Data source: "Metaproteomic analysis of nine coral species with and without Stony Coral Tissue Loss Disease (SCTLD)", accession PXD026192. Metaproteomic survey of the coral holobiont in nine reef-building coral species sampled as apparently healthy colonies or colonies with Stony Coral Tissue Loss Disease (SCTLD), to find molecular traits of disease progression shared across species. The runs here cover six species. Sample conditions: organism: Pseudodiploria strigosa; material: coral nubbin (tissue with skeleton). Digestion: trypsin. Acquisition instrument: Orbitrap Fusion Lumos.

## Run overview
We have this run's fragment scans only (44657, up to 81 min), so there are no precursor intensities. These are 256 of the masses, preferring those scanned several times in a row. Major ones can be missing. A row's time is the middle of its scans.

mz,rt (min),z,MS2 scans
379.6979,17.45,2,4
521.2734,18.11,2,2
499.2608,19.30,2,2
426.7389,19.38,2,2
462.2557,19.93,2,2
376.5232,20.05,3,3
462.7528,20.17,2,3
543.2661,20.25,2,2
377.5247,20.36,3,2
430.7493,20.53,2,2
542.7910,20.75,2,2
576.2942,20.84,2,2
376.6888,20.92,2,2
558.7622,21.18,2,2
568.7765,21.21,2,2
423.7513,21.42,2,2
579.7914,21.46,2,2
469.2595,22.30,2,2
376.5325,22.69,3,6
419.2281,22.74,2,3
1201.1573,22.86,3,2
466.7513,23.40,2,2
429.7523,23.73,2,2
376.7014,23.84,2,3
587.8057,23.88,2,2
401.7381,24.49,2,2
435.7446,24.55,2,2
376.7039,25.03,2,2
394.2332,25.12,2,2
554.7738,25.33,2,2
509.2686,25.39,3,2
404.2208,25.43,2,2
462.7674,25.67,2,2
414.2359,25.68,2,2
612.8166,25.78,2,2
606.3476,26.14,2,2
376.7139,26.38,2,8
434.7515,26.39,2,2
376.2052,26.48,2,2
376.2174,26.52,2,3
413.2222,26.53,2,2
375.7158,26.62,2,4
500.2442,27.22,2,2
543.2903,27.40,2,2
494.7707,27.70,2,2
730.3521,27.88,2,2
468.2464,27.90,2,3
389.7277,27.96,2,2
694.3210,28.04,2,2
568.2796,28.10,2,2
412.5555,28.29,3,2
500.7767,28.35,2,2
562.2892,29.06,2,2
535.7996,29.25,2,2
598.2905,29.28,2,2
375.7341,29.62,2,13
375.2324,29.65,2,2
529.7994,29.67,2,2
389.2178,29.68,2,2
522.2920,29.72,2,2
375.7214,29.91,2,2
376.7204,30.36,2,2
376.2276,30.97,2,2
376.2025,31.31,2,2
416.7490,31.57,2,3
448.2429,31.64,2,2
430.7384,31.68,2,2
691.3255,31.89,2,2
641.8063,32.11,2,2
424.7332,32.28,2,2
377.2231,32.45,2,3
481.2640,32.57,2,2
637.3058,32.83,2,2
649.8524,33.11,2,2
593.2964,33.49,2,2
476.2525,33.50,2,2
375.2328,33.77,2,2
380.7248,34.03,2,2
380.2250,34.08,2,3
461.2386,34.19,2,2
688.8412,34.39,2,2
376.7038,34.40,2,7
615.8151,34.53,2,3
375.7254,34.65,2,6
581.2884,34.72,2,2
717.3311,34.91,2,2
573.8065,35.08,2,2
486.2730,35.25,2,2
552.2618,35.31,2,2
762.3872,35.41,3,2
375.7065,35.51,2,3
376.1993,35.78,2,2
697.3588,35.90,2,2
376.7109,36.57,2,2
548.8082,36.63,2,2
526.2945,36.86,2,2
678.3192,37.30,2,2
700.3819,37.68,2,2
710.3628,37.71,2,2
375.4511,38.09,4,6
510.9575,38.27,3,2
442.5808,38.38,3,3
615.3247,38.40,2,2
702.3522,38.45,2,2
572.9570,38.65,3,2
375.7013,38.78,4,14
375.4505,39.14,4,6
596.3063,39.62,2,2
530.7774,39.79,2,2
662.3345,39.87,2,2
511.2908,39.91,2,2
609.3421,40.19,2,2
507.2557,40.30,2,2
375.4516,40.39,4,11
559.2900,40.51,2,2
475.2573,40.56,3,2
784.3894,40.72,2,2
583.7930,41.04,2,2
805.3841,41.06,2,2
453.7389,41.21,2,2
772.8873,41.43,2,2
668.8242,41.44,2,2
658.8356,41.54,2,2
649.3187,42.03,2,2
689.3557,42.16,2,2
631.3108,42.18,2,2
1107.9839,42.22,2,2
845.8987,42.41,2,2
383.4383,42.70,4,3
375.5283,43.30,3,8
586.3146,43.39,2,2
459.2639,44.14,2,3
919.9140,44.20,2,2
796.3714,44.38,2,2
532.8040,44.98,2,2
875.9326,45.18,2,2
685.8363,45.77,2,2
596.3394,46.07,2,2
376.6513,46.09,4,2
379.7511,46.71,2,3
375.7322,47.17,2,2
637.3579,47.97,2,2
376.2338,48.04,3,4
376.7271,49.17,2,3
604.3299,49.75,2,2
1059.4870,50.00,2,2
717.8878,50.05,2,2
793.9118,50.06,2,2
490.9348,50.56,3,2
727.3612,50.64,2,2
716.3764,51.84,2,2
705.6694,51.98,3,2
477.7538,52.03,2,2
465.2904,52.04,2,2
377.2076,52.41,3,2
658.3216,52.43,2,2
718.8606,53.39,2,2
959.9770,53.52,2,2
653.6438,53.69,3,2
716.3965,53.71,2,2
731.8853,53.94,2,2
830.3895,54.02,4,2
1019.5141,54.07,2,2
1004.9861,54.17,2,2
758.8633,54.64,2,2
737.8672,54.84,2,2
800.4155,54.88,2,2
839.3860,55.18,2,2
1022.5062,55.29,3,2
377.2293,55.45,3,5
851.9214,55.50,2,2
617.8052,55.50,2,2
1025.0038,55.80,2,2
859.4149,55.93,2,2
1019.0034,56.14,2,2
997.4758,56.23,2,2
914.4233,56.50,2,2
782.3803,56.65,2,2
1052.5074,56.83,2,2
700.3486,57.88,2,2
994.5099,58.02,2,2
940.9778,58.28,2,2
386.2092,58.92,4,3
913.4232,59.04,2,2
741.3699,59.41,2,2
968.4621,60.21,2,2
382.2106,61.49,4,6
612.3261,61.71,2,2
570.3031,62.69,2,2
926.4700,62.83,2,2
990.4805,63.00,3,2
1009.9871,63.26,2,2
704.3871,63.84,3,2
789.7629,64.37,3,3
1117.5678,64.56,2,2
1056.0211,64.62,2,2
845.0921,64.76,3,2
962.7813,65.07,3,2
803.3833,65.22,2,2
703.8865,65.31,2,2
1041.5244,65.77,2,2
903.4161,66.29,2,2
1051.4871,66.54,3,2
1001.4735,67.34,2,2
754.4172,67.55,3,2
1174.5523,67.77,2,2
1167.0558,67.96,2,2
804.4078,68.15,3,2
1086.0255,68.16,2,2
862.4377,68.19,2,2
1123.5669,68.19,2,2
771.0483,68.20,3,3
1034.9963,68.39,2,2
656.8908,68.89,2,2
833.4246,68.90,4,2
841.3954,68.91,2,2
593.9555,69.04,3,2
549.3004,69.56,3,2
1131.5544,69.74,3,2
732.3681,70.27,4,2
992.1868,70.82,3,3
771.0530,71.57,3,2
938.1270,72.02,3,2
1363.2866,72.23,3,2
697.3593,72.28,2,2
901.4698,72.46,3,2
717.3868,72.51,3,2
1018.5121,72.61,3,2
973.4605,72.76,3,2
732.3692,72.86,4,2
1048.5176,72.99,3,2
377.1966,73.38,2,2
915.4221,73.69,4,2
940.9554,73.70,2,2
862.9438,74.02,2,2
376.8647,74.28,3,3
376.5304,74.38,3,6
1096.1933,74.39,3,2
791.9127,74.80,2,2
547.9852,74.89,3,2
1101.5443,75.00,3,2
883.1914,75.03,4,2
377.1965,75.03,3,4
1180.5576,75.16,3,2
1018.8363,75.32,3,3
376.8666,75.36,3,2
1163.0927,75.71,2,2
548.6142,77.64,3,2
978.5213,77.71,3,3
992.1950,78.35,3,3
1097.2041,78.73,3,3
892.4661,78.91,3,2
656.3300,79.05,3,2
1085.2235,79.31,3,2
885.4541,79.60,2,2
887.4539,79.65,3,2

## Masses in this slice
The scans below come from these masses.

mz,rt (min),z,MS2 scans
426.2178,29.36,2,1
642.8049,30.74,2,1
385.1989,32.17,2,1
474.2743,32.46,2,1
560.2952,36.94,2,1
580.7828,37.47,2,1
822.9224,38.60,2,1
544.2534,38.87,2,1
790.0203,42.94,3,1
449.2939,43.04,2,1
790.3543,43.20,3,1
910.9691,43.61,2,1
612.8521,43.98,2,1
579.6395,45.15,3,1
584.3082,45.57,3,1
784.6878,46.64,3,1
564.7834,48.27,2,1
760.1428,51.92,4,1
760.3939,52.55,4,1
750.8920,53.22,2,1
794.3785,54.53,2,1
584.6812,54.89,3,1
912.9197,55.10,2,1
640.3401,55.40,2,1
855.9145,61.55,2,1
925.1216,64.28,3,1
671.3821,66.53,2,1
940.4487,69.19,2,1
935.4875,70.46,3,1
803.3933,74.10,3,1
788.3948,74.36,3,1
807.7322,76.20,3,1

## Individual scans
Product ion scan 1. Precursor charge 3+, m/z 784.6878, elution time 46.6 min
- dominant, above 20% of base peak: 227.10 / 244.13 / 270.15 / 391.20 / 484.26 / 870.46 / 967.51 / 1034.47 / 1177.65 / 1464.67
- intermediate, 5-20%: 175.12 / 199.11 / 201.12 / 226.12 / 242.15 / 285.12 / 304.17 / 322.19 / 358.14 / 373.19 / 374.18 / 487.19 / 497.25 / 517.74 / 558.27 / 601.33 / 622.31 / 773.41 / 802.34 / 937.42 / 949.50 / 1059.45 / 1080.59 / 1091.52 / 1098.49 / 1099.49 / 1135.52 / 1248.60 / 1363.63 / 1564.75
Shortlist:
- SSQPEMEVTDLTPGHEYEFR - high
Assignments: 1034.47 = y8+; 1464.67 = y12+; 1135.52 = y9+; 517.74 = y8++; 1248.60 = y10+; 487.19 = internal PEME; 226.12 = y3++; 175.12 = y1+; 358.14 = internal PEM; 937.42 = y7+; 1363.63 = y11+; 285.12 = b3-H2O+; 322.19 = y2+

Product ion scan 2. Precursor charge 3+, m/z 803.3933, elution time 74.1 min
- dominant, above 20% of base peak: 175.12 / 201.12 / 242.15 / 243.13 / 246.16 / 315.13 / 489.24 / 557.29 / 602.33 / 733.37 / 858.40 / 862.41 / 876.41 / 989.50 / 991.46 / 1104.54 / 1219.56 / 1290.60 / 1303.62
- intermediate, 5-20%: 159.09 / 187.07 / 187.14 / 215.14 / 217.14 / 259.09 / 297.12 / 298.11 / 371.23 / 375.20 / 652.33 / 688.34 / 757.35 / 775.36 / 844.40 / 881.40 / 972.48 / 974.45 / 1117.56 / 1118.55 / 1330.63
Shortlist:
- KLEGEMSTLQADLEEMLNEAR via the M+1 peak - very high
Assignments: 991.46 = y8+; 862.41 = y7+; 602.33 = y5+; 733.37 = y6+; 876.41 = b8+; 489.24 = y4+; 989.50 = b9+; 246.16 = y2+; 1219.56 = y10+; 175.12 = y1+; 1290.60 = y11+; 858.40 = b8-H2O+; 1104.54 = y9+; 1303.62 = b12+; 315.13 = internal QAD; 243.13 = internal LE; 557.29 = b5+; 242.15 = internal LQ; 1117.56 = b10+; 688.34 = b6+; 844.40 = y7-H2O+; 775.36 = b7+; 187.07 = internal EG; 375.20 = y3+; 215.14 = internal TL; 187.14 = internal TL-CO; 371.23 = b3+; 259.09 = internal EE; 757.35 = b7-H2O+

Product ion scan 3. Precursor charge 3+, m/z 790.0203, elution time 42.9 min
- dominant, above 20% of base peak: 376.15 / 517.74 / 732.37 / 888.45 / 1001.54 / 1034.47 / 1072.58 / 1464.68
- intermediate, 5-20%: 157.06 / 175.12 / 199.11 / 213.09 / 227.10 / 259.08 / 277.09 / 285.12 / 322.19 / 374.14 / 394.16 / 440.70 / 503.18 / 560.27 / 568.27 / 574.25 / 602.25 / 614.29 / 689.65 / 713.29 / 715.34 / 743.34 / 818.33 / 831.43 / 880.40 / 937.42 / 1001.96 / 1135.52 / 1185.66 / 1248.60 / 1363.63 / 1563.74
Compared with scan 1, the neutral mass is about 16.00 Da heavier. The peaks in common include scan 1's y2+, y7+, y8+, y8++, y9+, y10+, y11+ and y12+.
Shortlist:
- SSQPEM[Oxidation]EVTDLTPGHEYEFR - very high
Assignments: 1034.47 = y8+; 517.74 = y8++; 376.15 = internal M[Oxidation]EV; 1464.68 = y12+; 1135.52 = y9+; 322.19 = y2+; 1248.60 = y10+; 503.18 = internal PEM[Oxidation]E; 743.34 = y5+; 614.29 = y4+; 937.42 = y7+; 227.10 = internal PE; 374.14 = internal PEM[Oxidation]; 440.70 = y6++; 175.12 = y1+; 1363.63 = y11+; 277.09 = internal EM[Oxidation]; 602.25 = internal PEM[Oxidation]EV; 880.40 = y6+; 199.11 = internal TP; 285.12 = b3-H2O+; 157.06 = b2-H2O+; 259.08 = internal EM[Oxidation]-H2O; 1563.74 = y13+; 713.29 = internal PGHEYE; 568.27 = y9++

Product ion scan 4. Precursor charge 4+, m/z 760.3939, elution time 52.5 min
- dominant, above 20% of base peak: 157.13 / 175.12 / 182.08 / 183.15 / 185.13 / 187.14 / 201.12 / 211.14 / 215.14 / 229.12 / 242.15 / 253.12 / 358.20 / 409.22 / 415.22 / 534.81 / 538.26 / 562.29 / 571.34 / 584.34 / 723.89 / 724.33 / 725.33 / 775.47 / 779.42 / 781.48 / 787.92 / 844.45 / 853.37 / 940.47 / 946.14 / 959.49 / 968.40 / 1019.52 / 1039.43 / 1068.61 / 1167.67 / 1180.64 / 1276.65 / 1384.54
Shortlist:
- ALQEAHQQTLDDLQAEEDKVNTLTKAK via the M+1 peak - low
Assignments: 157.13 = a2+; 959.49 = y17++; 201.12 = y2-NH3+; 723.89 = y13++; 185.13 = b2+; 775.47 = y7+; 787.92 = y14++

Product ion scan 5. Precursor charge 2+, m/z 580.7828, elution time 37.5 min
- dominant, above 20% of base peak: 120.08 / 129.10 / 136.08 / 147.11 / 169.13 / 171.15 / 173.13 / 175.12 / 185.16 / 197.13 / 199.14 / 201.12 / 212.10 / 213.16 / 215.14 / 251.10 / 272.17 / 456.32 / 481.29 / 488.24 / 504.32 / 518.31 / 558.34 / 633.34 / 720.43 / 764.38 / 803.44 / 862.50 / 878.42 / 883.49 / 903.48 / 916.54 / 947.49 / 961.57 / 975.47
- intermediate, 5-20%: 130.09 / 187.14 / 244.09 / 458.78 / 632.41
Shortlist:
- ANPNMDFVPR - very high
Assignments: 975.47 = y8+; 878.42 = y7+; 764.38 = y6+; 633.34 = y5+; 518.31 = y4+; 272.17 = y2+; 488.24 = y8++; 175.12 = y1+; 120.08 = F immonium

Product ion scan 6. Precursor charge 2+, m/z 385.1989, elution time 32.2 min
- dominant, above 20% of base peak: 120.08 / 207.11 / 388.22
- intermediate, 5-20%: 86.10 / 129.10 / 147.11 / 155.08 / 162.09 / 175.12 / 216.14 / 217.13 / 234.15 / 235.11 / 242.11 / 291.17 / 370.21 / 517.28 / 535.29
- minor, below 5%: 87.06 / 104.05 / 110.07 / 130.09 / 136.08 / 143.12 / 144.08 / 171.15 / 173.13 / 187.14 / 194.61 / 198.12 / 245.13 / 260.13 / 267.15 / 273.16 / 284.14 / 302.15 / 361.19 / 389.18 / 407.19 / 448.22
Shortlist:
- SFFPGSK - very high
Assignments: 207.11 = a2+; 120.08 = F immonium; 388.22 = y4+; 535.29 = y5+; 291.17 = y3+; 129.10 = y1-H2O+; 234.15 = y2+; 235.11 = b2+; 242.11 = internal PGS; 147.11 = y1+; 517.28 = y5-H2O+; 217.13 = internal FP-CO; 370.21 = y4-H2O+; 155.08 = internal PG; 216.14 = y2-H2O+; 245.13 = internal FP; 130.09 = y1-NH3+; 194.61 = y4++; 302.15 = internal FPG; 389.18 = internal FPGS; 273.16 = y3-H2O+

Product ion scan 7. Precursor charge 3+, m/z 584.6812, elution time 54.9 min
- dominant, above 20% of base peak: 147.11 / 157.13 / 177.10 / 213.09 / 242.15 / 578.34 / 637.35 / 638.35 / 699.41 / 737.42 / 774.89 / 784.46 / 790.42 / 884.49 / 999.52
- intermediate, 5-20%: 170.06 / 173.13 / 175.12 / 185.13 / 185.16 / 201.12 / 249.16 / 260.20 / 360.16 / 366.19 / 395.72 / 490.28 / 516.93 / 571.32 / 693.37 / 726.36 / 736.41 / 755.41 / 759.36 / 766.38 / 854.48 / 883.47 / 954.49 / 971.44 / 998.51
Shortlist:
- AIGLPEELIQKGKDIK - high
Assignments: 699.41 = y12++; 157.13 = a2+; 147.11 = y1+; 242.15 = b3+; 784.46 = y14++; 260.20 = y2+; 185.13 = b2+
Looks chimeric with: APDFVFFAPR (2+, m/z 583.80): 175.12 = y1+; 490.28 = y4+; 637.35 = y5+; 736.41 = y6+; 998.51 = y8+

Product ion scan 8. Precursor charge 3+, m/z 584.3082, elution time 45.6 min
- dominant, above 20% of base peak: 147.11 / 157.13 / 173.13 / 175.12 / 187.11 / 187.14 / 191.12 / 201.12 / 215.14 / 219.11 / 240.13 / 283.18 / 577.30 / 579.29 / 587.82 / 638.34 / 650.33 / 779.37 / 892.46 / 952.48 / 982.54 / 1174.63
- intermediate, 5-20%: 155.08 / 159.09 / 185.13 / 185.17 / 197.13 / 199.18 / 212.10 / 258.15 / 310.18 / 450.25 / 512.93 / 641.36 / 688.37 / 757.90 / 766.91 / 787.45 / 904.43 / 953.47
Shortlist:
- AFE[Methyl]KSPGKIEAEQFR - moderate
- AFEK[Methyl]SPGKIEAEQFR - very low
Assignments, assuming the first: 779.37 = y6+; 191.12 = a2+; 650.33 = y5+; 587.82 = y10++; 892.46 = y7+; 175.12 = y1+; 219.11 = b2+; 1174.63 = y10+; 577.30 = b5+; 579.29 = y4+; 283.18 = internal PGK; 766.91 = y13++; 757.90 = y13-H2O++; 155.08 = internal PG; 450.25 = y3+

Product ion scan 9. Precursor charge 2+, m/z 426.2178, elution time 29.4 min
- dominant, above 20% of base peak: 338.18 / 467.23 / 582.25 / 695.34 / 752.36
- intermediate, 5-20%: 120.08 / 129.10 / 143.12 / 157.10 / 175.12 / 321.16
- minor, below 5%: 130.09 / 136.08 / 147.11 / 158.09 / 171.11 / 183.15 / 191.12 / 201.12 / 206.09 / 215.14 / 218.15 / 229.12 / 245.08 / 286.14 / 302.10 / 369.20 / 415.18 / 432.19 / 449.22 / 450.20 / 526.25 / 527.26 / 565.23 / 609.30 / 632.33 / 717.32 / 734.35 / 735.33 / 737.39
Shortlist:
- VGLDEYR - very high
Assignments: 752.36 = y6+; 582.25 = y4+; 338.18 = y2+; 467.23 = y3+; 695.34 = y5+; 175.12 = y1+; 157.10 = b2+; 129.10 = a2+; 321.16 = y2-NH3+; 143.12 = internal GL-CO; 136.08 = Y immonium; 245.08 = internal DE; 735.33 = y6-NH3+; 158.09 = y1-NH3+; 286.14 = internal GLD; 565.23 = y4-NH3+; 449.22 = y3-H2O+; 415.18 = internal GLDE; 171.11 = internal GL; 229.12 = internal LD; 450.20 = y3-NH3+; 201.12 = internal LD-CO; 734.35 = y6-H2O+

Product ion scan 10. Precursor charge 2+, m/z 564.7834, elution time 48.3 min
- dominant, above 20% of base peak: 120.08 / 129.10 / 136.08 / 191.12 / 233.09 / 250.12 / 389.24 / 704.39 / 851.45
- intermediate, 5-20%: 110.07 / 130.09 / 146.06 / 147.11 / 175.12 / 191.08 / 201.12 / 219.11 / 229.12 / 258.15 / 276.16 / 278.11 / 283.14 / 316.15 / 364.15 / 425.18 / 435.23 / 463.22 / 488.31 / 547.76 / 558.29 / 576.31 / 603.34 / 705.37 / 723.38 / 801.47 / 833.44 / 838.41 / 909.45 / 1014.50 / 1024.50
Shortlist:
- AFADFPNAFK via the M+1 peak - very high
Assignments: 120.08 = F immonium; 191.12 = a2+; 129.10 = y1-H2O+; 147.11 = y1+; 576.31 = y5+; 219.11 = b2+; 909.45 = y8+; 723.38 = y6+; 130.09 = y1-NH3+; 838.41 = y7+

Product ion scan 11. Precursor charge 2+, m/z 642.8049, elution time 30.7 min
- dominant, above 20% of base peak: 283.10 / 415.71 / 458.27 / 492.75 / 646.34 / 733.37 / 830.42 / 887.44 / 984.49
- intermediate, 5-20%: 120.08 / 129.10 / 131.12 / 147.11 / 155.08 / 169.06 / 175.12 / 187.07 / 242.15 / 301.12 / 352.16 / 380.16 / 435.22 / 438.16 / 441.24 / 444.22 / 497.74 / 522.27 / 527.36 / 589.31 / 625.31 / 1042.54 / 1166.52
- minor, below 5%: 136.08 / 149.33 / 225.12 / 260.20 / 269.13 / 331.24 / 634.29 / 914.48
Shortlist:
- EGNPGPSGMP[Oxidation]GLR - high
- EGNPGPSGM[Oxidation]PGLR - very low
Assignments, assuming the first: 492.75 = y10++; 830.42 = y8+; 984.49 = y10+; 887.44 = y9+; 415.71 = y8++; 458.27 = y4+; 646.34 = y6+; 283.10 = b3-H2O+; 733.37 = y7+; 175.12 = y1+; 438.16 = b5-NH3+; 169.06 = b2-H2O+; 155.08 = internal PG; 301.12 = b3+; 589.31 = y5+; 444.22 = y9++; 187.07 = b2+; 435.22 = y9-H2O++; 380.16 = b4-H2O+; 269.13 = internal GNP; 634.29 = prec-NH3++

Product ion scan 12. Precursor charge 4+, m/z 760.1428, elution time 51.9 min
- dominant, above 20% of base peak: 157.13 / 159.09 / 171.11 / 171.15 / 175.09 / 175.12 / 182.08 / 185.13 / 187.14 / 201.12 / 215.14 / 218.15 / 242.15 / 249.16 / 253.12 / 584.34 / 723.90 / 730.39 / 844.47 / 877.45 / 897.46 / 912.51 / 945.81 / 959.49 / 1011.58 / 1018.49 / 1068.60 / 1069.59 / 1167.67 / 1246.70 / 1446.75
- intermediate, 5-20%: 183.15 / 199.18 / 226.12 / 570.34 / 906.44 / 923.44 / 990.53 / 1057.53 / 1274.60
Shortlist:
- ALQEAHQQTLDDLQAEEDKVNTLTKAK - high
Assignments: 157.13 = a2+; 723.90 = y13++; 959.49 = y17++; 185.13 = b2+; 201.12 = y2-NH3+; 844.47 = y15++; 1246.70 = y11+; 218.15 = y2+; 906.44 = b8+

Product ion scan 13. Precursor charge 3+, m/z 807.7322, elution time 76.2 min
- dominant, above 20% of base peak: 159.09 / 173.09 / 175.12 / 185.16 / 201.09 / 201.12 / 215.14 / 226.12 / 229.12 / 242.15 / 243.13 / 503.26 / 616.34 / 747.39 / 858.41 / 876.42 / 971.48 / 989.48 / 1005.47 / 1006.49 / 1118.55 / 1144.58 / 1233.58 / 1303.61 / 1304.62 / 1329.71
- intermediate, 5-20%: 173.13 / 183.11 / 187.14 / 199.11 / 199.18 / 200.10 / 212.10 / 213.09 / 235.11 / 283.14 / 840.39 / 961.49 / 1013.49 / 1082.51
Shortlist:
- KLEGEMSTLQADLEEMLNE[Methyl]AR - high
Assignments: 876.42 = b8+; 1005.47 = y8+; 201.12 = internal DL-CO; 175.12 = y1+; 243.13 = internal LE; 747.39 = y6+; 503.26 = y4+; 858.41 = b8-H2O+; 616.34 = y5+; 1304.62 = y11+; 215.14 = internal TL; 1303.61 = b12+; 229.12 = internal DL; 989.48 = b9+; 1118.55 = y9+; 1233.58 = y10+; 242.15 = internal LQ; 971.48 = b9-H2O+; 200.10 = internal QA; 187.14 = internal TL-CO

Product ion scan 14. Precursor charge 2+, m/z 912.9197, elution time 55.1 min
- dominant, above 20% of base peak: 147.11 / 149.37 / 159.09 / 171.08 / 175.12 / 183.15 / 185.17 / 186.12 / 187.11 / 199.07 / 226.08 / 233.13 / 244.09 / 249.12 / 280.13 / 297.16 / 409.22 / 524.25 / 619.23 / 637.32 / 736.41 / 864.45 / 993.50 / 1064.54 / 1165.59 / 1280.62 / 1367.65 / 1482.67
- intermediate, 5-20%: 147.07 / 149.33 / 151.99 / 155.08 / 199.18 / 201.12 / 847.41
Shortlist:
- ENVDSDTAEQVIDSFR - very high
Assignments: 175.12 = y1+; 1482.67 = y13+; 409.22 = y3+; 1165.59 = y10+; 244.09 = b2+; 1367.65 = y12+; 993.50 = y8+; 1064.54 = y9+; 524.25 = y4+; 637.32 = y5+; 736.41 = y6+; 864.45 = y7+; 1280.62 = y11+; 226.08 = b2-H2O+

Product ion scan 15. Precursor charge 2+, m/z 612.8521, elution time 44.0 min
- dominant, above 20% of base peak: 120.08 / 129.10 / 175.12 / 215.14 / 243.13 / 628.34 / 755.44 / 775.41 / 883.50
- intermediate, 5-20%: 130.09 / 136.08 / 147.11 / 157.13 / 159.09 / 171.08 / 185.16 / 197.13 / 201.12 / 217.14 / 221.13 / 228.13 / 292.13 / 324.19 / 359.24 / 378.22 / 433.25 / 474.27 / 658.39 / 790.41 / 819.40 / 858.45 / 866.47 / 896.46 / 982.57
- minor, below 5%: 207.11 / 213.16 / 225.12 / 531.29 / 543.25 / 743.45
Shortlist:
- DILQPAIDLAR - very high
Assignments: 755.44 = y7+; 175.12 = y1+; 883.50 = y8+; 866.47 = b8+; 433.25 = y8-H2O++; 359.24 = y3+; 474.27 = y4+; 378.22 = y7++; 201.12 = a2+; 324.19 = b3-H2O+; 658.39 = y6+

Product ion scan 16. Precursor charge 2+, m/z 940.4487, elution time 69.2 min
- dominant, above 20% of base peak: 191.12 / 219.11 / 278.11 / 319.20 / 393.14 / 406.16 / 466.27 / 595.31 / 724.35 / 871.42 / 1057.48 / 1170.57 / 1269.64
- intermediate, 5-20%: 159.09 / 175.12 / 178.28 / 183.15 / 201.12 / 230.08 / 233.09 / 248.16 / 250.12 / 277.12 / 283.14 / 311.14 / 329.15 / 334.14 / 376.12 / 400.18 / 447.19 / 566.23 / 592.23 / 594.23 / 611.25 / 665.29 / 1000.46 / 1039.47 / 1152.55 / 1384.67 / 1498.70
Shortlist:
- AFYNN[Deamidated]VLGEFEEFATK - high
- AFYN[Deamidated]NVLGEFEEFATK - very low
Assignments, assuming the first: 1057.48 = y9+; 1170.57 = y10+; 393.14 = internal YNN[Deamidated]; 191.12 = a2+; 466.27 = y4+; 219.11 = b2+; 871.42 = y7+; 595.31 = y5+; 319.20 = y3+; 1269.64 = y11+; 406.16 = internal EFE; 724.35 = y6+; 278.11 = internal YN; 329.15 = internal NN[Deamidated]V; 248.16 = y2+; 277.12 = internal EF; 1000.46 = y8+; 1384.67 = y12+; 611.25 = b5+; 1498.70 = y13+; 283.14 = internal FY-CO; 230.08 = internal NN[Deamidated]; 1039.47 = y9-H2O+; 1152.55 = y10-H2O+; 334.14 = internal GEF; 311.14 = internal FY; 250.12 = internal YN-CO

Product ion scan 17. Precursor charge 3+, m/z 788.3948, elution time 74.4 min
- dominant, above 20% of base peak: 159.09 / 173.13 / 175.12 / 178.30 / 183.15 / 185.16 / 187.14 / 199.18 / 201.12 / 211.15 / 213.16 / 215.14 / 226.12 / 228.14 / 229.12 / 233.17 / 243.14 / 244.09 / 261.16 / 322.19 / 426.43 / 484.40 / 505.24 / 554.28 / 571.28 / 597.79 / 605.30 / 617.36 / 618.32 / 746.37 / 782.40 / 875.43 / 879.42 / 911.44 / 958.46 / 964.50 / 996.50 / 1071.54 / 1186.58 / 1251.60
Shortlist:
- ENKGLAEEIKDLM[Oxidation]EQISEGGR via the M+1 peak - high
Assignments: 175.12 = y1+; 505.24 = y5+; 875.43 = y8+; 782.40 = prec-NH3+++; 746.37 = y7+; 1186.58 = y11-CH4SO+; 605.30 = b11-H2O++; 244.09 = b2+; 958.46 = y17-H2O++; 618.32 = y6+; 1071.54 = y10-CH4SO+

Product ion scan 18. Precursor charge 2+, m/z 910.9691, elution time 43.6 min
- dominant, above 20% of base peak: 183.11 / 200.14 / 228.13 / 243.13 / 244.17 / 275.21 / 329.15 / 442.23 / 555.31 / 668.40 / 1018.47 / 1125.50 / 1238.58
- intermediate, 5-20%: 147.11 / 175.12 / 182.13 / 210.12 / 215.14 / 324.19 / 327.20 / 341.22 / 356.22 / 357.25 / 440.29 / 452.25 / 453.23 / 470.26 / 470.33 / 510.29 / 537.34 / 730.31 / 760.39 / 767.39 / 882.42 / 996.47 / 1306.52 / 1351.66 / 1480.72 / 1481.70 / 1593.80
Shortlist:
- QVIEILENDDDYVKK - very high
Assignments: 200.14 = a2+; 228.13 = b2+; 243.13 = internal IE; 1238.58 = y10+; 1125.50 = y9+; 275.21 = y2+; 357.25 = y3-NH3+; 453.23 = b4-NH3+; 996.47 = y8+; 147.11 = y1+; 215.14 = internal IE-CO; 324.19 = b3-NH3+; 1351.66 = y11+; 210.12 = b2-H2O+; 537.34 = y4+; 470.26 = b4+; 452.25 = b4-H2O+; 1480.72 = y12+; 767.39 = y6+; 1593.80 = y13+; 341.22 = b3+; 882.42 = y7+; 356.22 = internal IEI

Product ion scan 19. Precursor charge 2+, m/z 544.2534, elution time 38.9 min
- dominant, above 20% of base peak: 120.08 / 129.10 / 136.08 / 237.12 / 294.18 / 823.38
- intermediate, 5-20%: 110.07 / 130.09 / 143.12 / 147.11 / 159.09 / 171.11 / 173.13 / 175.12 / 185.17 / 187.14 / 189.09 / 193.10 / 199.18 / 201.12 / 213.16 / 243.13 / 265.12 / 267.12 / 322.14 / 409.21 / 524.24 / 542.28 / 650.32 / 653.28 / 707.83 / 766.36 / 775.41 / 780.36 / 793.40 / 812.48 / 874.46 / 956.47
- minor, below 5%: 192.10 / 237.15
Shortlist:
- TYGLEDDFK - very high
Assignments: 237.12 = a2+; 823.38 = y7+; 136.08 = Y immonium; 120.08 = F immonium; 129.10 = y1-H2O+; 294.18 = y2+; 147.11 = y1+; 653.28 = y5+; 265.12 = b2+; 524.24 = y4+; 171.11 = internal GL; 130.09 = y1-NH3+; 766.36 = y6+; 143.12 = internal GL-CO; 409.21 = y3+; 322.14 = b3+; 243.13 = internal LE

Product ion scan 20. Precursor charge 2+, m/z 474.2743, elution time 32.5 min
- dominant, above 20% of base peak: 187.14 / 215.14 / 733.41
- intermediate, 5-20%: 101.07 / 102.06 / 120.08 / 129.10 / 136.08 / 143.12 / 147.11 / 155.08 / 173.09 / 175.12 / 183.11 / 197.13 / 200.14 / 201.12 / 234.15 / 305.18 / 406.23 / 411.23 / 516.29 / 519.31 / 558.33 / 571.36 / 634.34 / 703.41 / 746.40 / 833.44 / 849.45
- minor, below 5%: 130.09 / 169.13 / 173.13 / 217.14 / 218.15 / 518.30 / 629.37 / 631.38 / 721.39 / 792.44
Shortlist:
- TIVDITSAK - very high
Assignments: 187.14 = a2+; 733.41 = y7+; 215.14 = b2+; 634.34 = y6+; 129.10 = y1-H2O+; 519.31 = y5+; 147.11 = y1+; 197.13 = b2-H2O+; 201.12 = y2-NH3+; 406.23 = y4+; 305.18 = y3+; 200.14 = y2-H2O+; 130.09 = y1-NH3+; 218.15 = y2+

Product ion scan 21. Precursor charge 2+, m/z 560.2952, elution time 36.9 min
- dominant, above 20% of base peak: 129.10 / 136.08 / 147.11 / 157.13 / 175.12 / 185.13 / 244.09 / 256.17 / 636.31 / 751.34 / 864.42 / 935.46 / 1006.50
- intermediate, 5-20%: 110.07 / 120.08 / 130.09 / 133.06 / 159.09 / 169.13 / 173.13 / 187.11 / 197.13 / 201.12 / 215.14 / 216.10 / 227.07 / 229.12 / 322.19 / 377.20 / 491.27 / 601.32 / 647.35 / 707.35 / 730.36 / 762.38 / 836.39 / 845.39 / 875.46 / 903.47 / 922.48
Shortlist:
- LAAIDGQEFR - very high
Assignments: 751.34 = y6+; 935.46 = y8+; 185.13 = b2+; 636.31 = y5+; 157.13 = a2+; 864.42 = y7+; 256.17 = b3+; 1006.50 = y9+; 175.12 = y1+; 120.08 = F immonium; 201.12 = internal ID-CO; 322.19 = y2+; 229.12 = internal ID

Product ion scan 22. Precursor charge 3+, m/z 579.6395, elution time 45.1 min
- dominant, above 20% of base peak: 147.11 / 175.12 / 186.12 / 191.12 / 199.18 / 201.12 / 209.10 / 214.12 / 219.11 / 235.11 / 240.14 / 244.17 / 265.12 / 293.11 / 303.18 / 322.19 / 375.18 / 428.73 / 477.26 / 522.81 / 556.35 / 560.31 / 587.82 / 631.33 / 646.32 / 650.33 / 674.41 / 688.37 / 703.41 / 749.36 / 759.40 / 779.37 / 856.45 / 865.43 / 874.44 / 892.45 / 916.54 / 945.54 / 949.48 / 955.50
Shortlist:
- AFEKSPGKIEAEQFR - very high
Assignments: 779.37 = y6+; 191.12 = a2+; 650.33 = y5+; 175.12 = y1+; 631.33 = y11++; 892.45 = y7+; 874.44 = y7-H2O+; 587.82 = y10++; 219.11 = b2+; 322.19 = y2+

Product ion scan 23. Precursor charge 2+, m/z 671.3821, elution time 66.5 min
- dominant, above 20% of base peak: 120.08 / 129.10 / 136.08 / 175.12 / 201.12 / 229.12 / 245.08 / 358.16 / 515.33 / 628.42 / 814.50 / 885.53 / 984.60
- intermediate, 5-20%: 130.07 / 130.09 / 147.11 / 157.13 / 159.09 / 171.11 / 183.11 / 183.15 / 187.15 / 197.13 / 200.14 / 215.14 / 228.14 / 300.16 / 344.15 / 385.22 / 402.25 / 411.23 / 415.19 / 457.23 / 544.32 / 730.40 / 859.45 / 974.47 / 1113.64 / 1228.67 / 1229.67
Shortlist:
- LDEVAWLLNLR - very high
Assignments: 885.53 = y7+; 814.50 = y6+; 229.12 = b2+; 358.16 = b3+; 628.42 = y5+; 515.33 = y4+; 201.12 = a2+; 984.60 = y8+; 175.12 = y1+; 245.08 = internal DE; 159.09 = W immonium; 1113.64 = y9+; 344.15 = internal DEV; 402.25 = y3+; 1229.67 = y10+ isotope; 1228.67 = y10+; 415.19 = internal DEVA; 457.23 = b4+; 200.14 = internal LN-CO; 228.14 = internal LN; 171.11 = internal VA; 385.22 = y3-NH3+

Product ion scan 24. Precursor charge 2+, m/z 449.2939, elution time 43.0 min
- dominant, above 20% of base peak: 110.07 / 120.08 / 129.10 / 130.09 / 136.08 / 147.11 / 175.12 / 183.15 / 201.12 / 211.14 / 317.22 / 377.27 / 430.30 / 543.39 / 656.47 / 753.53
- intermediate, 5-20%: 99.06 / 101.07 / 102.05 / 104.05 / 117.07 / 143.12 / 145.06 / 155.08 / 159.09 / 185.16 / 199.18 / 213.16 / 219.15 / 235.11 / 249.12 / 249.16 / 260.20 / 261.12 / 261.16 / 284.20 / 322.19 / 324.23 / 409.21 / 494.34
Shortlist:
- GSPLLIGIK - very high
Assignments: 129.10 = y1-H2O+; 147.11 = y1+; 543.39 = y5+; 656.47 = y6+; 377.27 = y7++; 130.09 = y1-NH3+; 753.53 = y7+; 430.30 = y4+; 317.22 = y3+; 324.23 = internal PLL; 145.06 = b2+; 117.07 = a2+; 260.20 = y2+; 284.20 = internal LIG; 494.34 = internal PLLIG

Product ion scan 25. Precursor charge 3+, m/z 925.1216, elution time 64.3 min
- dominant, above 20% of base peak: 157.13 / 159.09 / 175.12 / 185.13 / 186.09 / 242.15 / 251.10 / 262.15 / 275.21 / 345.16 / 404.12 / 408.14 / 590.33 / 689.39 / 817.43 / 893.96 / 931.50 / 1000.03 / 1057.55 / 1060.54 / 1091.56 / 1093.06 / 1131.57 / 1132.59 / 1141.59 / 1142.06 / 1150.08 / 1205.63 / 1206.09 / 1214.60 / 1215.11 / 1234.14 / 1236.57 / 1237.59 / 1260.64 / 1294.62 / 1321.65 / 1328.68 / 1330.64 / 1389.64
Shortlist: unknown

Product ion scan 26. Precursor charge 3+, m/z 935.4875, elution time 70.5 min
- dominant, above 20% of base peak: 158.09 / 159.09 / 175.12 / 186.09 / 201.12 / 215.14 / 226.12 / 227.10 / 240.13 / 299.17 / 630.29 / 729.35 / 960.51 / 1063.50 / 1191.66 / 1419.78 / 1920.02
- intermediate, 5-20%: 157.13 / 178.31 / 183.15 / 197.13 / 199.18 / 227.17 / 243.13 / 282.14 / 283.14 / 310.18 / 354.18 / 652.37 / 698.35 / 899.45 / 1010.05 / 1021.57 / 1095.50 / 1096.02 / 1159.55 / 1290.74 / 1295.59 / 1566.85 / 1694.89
Shortlist:
- NAIEDGSVVPGAGAFEVAVNAALTEFKK - high
Assignments: 299.17 = b3+; 186.09 = b2+; 960.51 = y19++; 158.09 = a2+; 1920.02 = y19+; 215.14 = internal LT; 1191.66 = y11+; 226.12 = internal PGA; 1419.78 = y13+; 282.14 = b3-NH3+; 1021.57 = y9+; 243.13 = internal IE; 652.37 = y5+; 1010.05 = y20++; 1566.85 = y14+; 354.18 = internal PGAGA; 1694.89 = y16+; 197.13 = internal VP; 1290.74 = y12+

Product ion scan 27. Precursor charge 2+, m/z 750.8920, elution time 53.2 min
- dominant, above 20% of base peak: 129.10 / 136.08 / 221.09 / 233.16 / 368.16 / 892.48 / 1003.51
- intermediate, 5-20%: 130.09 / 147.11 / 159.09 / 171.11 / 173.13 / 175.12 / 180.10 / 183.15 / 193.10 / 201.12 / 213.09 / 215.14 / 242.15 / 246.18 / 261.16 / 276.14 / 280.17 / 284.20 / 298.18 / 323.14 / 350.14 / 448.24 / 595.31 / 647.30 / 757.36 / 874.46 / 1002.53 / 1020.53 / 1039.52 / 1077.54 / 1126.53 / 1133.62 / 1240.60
Shortlist:
- GYFIQPTVFSDVK - very high
Assignments: 892.48 = y8+; 368.16 = b3+; 136.08 = Y immonium; 221.09 = b2+; 129.10 = y1-H2O+; 1003.51 = y9-NH3+; 233.16 = internal FI-CO; 147.11 = y1+; 193.10 = a2+; 595.31 = y5+; 647.30 = internal PTVFSD; 201.12 = internal TV; 261.16 = internal FI; 173.13 = internal TV-CO; 1002.53 = y9-H2O+; 448.24 = y4+; 1020.53 = y9+; 242.15 = internal IQ; 246.18 = y2+; 1133.62 = y10+; 130.09 = y1-NH3+; 298.18 = internal PTV; 350.14 = internal FSD; 280.17 = internal PTV-H2O

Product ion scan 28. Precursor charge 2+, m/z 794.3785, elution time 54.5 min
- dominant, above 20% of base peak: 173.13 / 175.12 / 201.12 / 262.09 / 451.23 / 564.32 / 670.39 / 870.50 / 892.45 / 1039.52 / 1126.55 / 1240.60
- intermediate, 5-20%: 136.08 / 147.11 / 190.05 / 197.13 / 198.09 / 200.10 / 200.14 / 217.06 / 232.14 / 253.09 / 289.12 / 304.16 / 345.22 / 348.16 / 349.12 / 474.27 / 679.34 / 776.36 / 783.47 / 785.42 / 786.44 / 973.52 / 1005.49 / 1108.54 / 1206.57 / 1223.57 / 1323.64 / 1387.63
Shortlist:
- SIM[Oxidation]NSFVNDLFER - low
- SIM[Oxidation]NSFVNDIFER - low
Assignments, assuming the first: 1240.60 = y10+; 1039.52 = y8+; 892.45 = y7+; 1126.55 = y9+; 173.13 = a2+; 564.32 = y4+; 175.12 = y1+; 262.09 = internal M[Oxidation]N; 201.12 = b2+; 451.23 = y3+; 1223.57 = y10-NH3+; 1323.64 = y11-CH4SO+; 679.34 = y5+; 348.16 = b3+; 349.12 = internal M[Oxidation]NS; 1108.54 = y9-H2O+; 304.16 = y2+; 1387.63 = y11+; 776.36 = y6-NH3+

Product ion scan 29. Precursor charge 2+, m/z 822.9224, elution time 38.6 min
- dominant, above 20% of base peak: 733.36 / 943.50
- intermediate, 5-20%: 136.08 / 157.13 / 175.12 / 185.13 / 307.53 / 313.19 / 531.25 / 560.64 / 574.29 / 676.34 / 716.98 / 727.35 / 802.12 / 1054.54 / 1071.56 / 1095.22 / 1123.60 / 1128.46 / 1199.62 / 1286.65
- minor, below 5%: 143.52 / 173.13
Shortlist:
- ALSSSQQPLGPGEAFR - very high
Assignments: 943.50 = y9+; 733.36 = y7+; 676.34 = y6+; 1054.54 = y10-NH3+; 1286.65 = y12+; 1071.56 = y10+; 1199.62 = y11+; 157.13 = a2+; 175.12 = y1+; 574.29 = b6+; 185.13 = b2+; 1123.60 = b12+

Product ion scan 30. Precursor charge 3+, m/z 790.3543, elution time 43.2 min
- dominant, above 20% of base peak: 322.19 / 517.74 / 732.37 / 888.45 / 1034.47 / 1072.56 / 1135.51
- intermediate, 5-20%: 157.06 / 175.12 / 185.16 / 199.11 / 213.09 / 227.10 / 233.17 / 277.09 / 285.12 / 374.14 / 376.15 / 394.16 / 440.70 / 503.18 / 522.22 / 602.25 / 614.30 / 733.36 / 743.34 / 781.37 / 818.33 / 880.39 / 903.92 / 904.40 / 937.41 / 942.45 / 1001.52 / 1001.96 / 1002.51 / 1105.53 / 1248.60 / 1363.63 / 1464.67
Shortlist:
- SSQPEM[Oxidation]EVTDLTPGHEYEFR via the M+1 peak - moderate
- SSQP[Oxidation]EMEVTDLTPGHEYEFR via the M+1 peak - very low
Assignments, assuming the first: 1034.47 = y8+; 517.74 = y8++; 1135.51 = y9+; 322.19 = y2+; 1464.67 = y12+; 175.12 = y1+; 743.34 = y5+; 503.18 = internal PEM[Oxidation]E; 440.70 = y6++; 1248.60 = y10+; 374.14 = internal PEM[Oxidation]; 937.41 = y7+; 285.12 = b3-H2O+; 227.10 = internal PE; 376.15 = internal M[Oxidation]EV; 199.11 = internal TP; 880.39 = y6+; 602.25 = internal PEM[Oxidation]EV; 277.09 = internal EM[Oxidation]; 1363.63 = y11+; 157.06 = b2-H2O+

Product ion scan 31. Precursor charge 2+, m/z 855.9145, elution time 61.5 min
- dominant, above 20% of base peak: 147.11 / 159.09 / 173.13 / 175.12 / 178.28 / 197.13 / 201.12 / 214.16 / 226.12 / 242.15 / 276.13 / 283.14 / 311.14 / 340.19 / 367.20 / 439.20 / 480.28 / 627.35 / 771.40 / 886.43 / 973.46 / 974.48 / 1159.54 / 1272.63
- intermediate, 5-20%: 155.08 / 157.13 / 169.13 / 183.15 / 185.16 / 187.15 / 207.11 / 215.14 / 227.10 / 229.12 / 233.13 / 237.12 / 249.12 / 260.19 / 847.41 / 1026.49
Shortlist:
- YFQLWSDGSFIGYK - very high
Assignments: 283.14 = a2+; 439.20 = b3+; 973.46 = y9+; 1159.54 = y10+; 367.20 = y3+; 147.11 = y1+; 159.09 = W immonium; 771.40 = y7+; 311.14 = b2+; 276.13 = internal FQ; 480.28 = y4+; 214.16 = internal QL-CO; 886.43 = y8+; 242.15 = internal QL; 1272.63 = y11+; 627.35 = y5+

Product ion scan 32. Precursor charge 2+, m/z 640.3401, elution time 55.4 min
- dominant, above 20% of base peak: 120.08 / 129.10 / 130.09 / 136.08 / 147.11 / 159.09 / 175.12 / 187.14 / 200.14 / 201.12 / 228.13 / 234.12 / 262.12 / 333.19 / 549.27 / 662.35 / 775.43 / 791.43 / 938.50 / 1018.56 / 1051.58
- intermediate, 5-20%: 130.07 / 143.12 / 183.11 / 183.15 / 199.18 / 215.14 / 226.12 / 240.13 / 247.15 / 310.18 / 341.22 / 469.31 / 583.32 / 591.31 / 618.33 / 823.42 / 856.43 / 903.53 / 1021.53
Shortlist:
- NFDKIISEWK - low
- NFDKILSEWK - low
Assignments, assuming the first: 129.10 = y1-H2O+; 120.08 = F immonium; 147.11 = y1+; 234.12 = a2+; 159.09 = W immonium; 1018.56 = y8+; 333.19 = y2+; 662.35 = y5+; 775.43 = y6+; 549.27 = y4+; 262.12 = b2+; 130.09 = y1-NH3+; 903.53 = y7+; 583.32 = y9++; 618.33 = b5+

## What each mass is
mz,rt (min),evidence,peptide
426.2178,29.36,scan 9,VGLDEYR
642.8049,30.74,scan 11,EGNPGPSGMP[Oxidation]GLR (site uncertain)
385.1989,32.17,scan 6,SFFPGSK
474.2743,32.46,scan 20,TIVDITSAK
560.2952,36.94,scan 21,LAAIDGQEFR
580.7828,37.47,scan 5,ANPNMDFVPR
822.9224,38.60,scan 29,ALSSSQQPLGPGEAFR
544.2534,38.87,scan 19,TYGLEDDFK
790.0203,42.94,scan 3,SSQPEM[Oxidation]EVTDLTPGHEYEFR
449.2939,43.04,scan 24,GSPLLIGIK
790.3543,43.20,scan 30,SSQPEM[Oxidation]EVTDLTPGHEYEFR via the M+1 peak (site uncertain)
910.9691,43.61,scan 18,QVIEILENDDDYVKK
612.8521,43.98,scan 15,DILQPAIDLAR
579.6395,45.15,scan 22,AFEKSPGKIEAEQFR
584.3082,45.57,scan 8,AFE[Methyl]KSPGKIEAEQFR (site uncertain)
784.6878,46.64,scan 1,SSQPEMEVTDLTPGHEYEFR
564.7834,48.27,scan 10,AFADFPNAFK via the M+1 peak
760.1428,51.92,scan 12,ALQEAHQQTLDDLQAEEDKVNTLTKAK
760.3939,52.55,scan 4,ALQEAHQQTLDDLQAEEDKVNTLTKAK via the M+1 peak (uncertain)
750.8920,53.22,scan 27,GYFIQPTVFSDVK
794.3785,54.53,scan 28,SIM[Oxidation]NSFVNDLFER (I or L uncertain)
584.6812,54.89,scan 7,AIGLPEELIQKGKDIK
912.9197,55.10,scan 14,ENVDSDTAEQVIDSFR
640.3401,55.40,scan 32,NFDKIISEWK (I or L uncertain)
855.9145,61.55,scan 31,YFQLWSDGSFIGYK
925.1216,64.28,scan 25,not assigned
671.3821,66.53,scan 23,LDEVAWLLNLR
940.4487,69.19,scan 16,AFYNN[Deamidated]VLGEFEEFATK (site uncertain)
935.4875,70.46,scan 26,NAIEDGSVVPGAGAFEVAVNAALTEFKK
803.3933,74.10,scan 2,KLEGEMSTLQADLEEMLNEAR via the M+1 peak
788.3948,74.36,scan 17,ENKGLAEEIKDLM[Oxidation]EQISEGGR via the M+1 peak
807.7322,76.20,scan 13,KLEGEMSTLQADLEEMLNE[Methyl]AR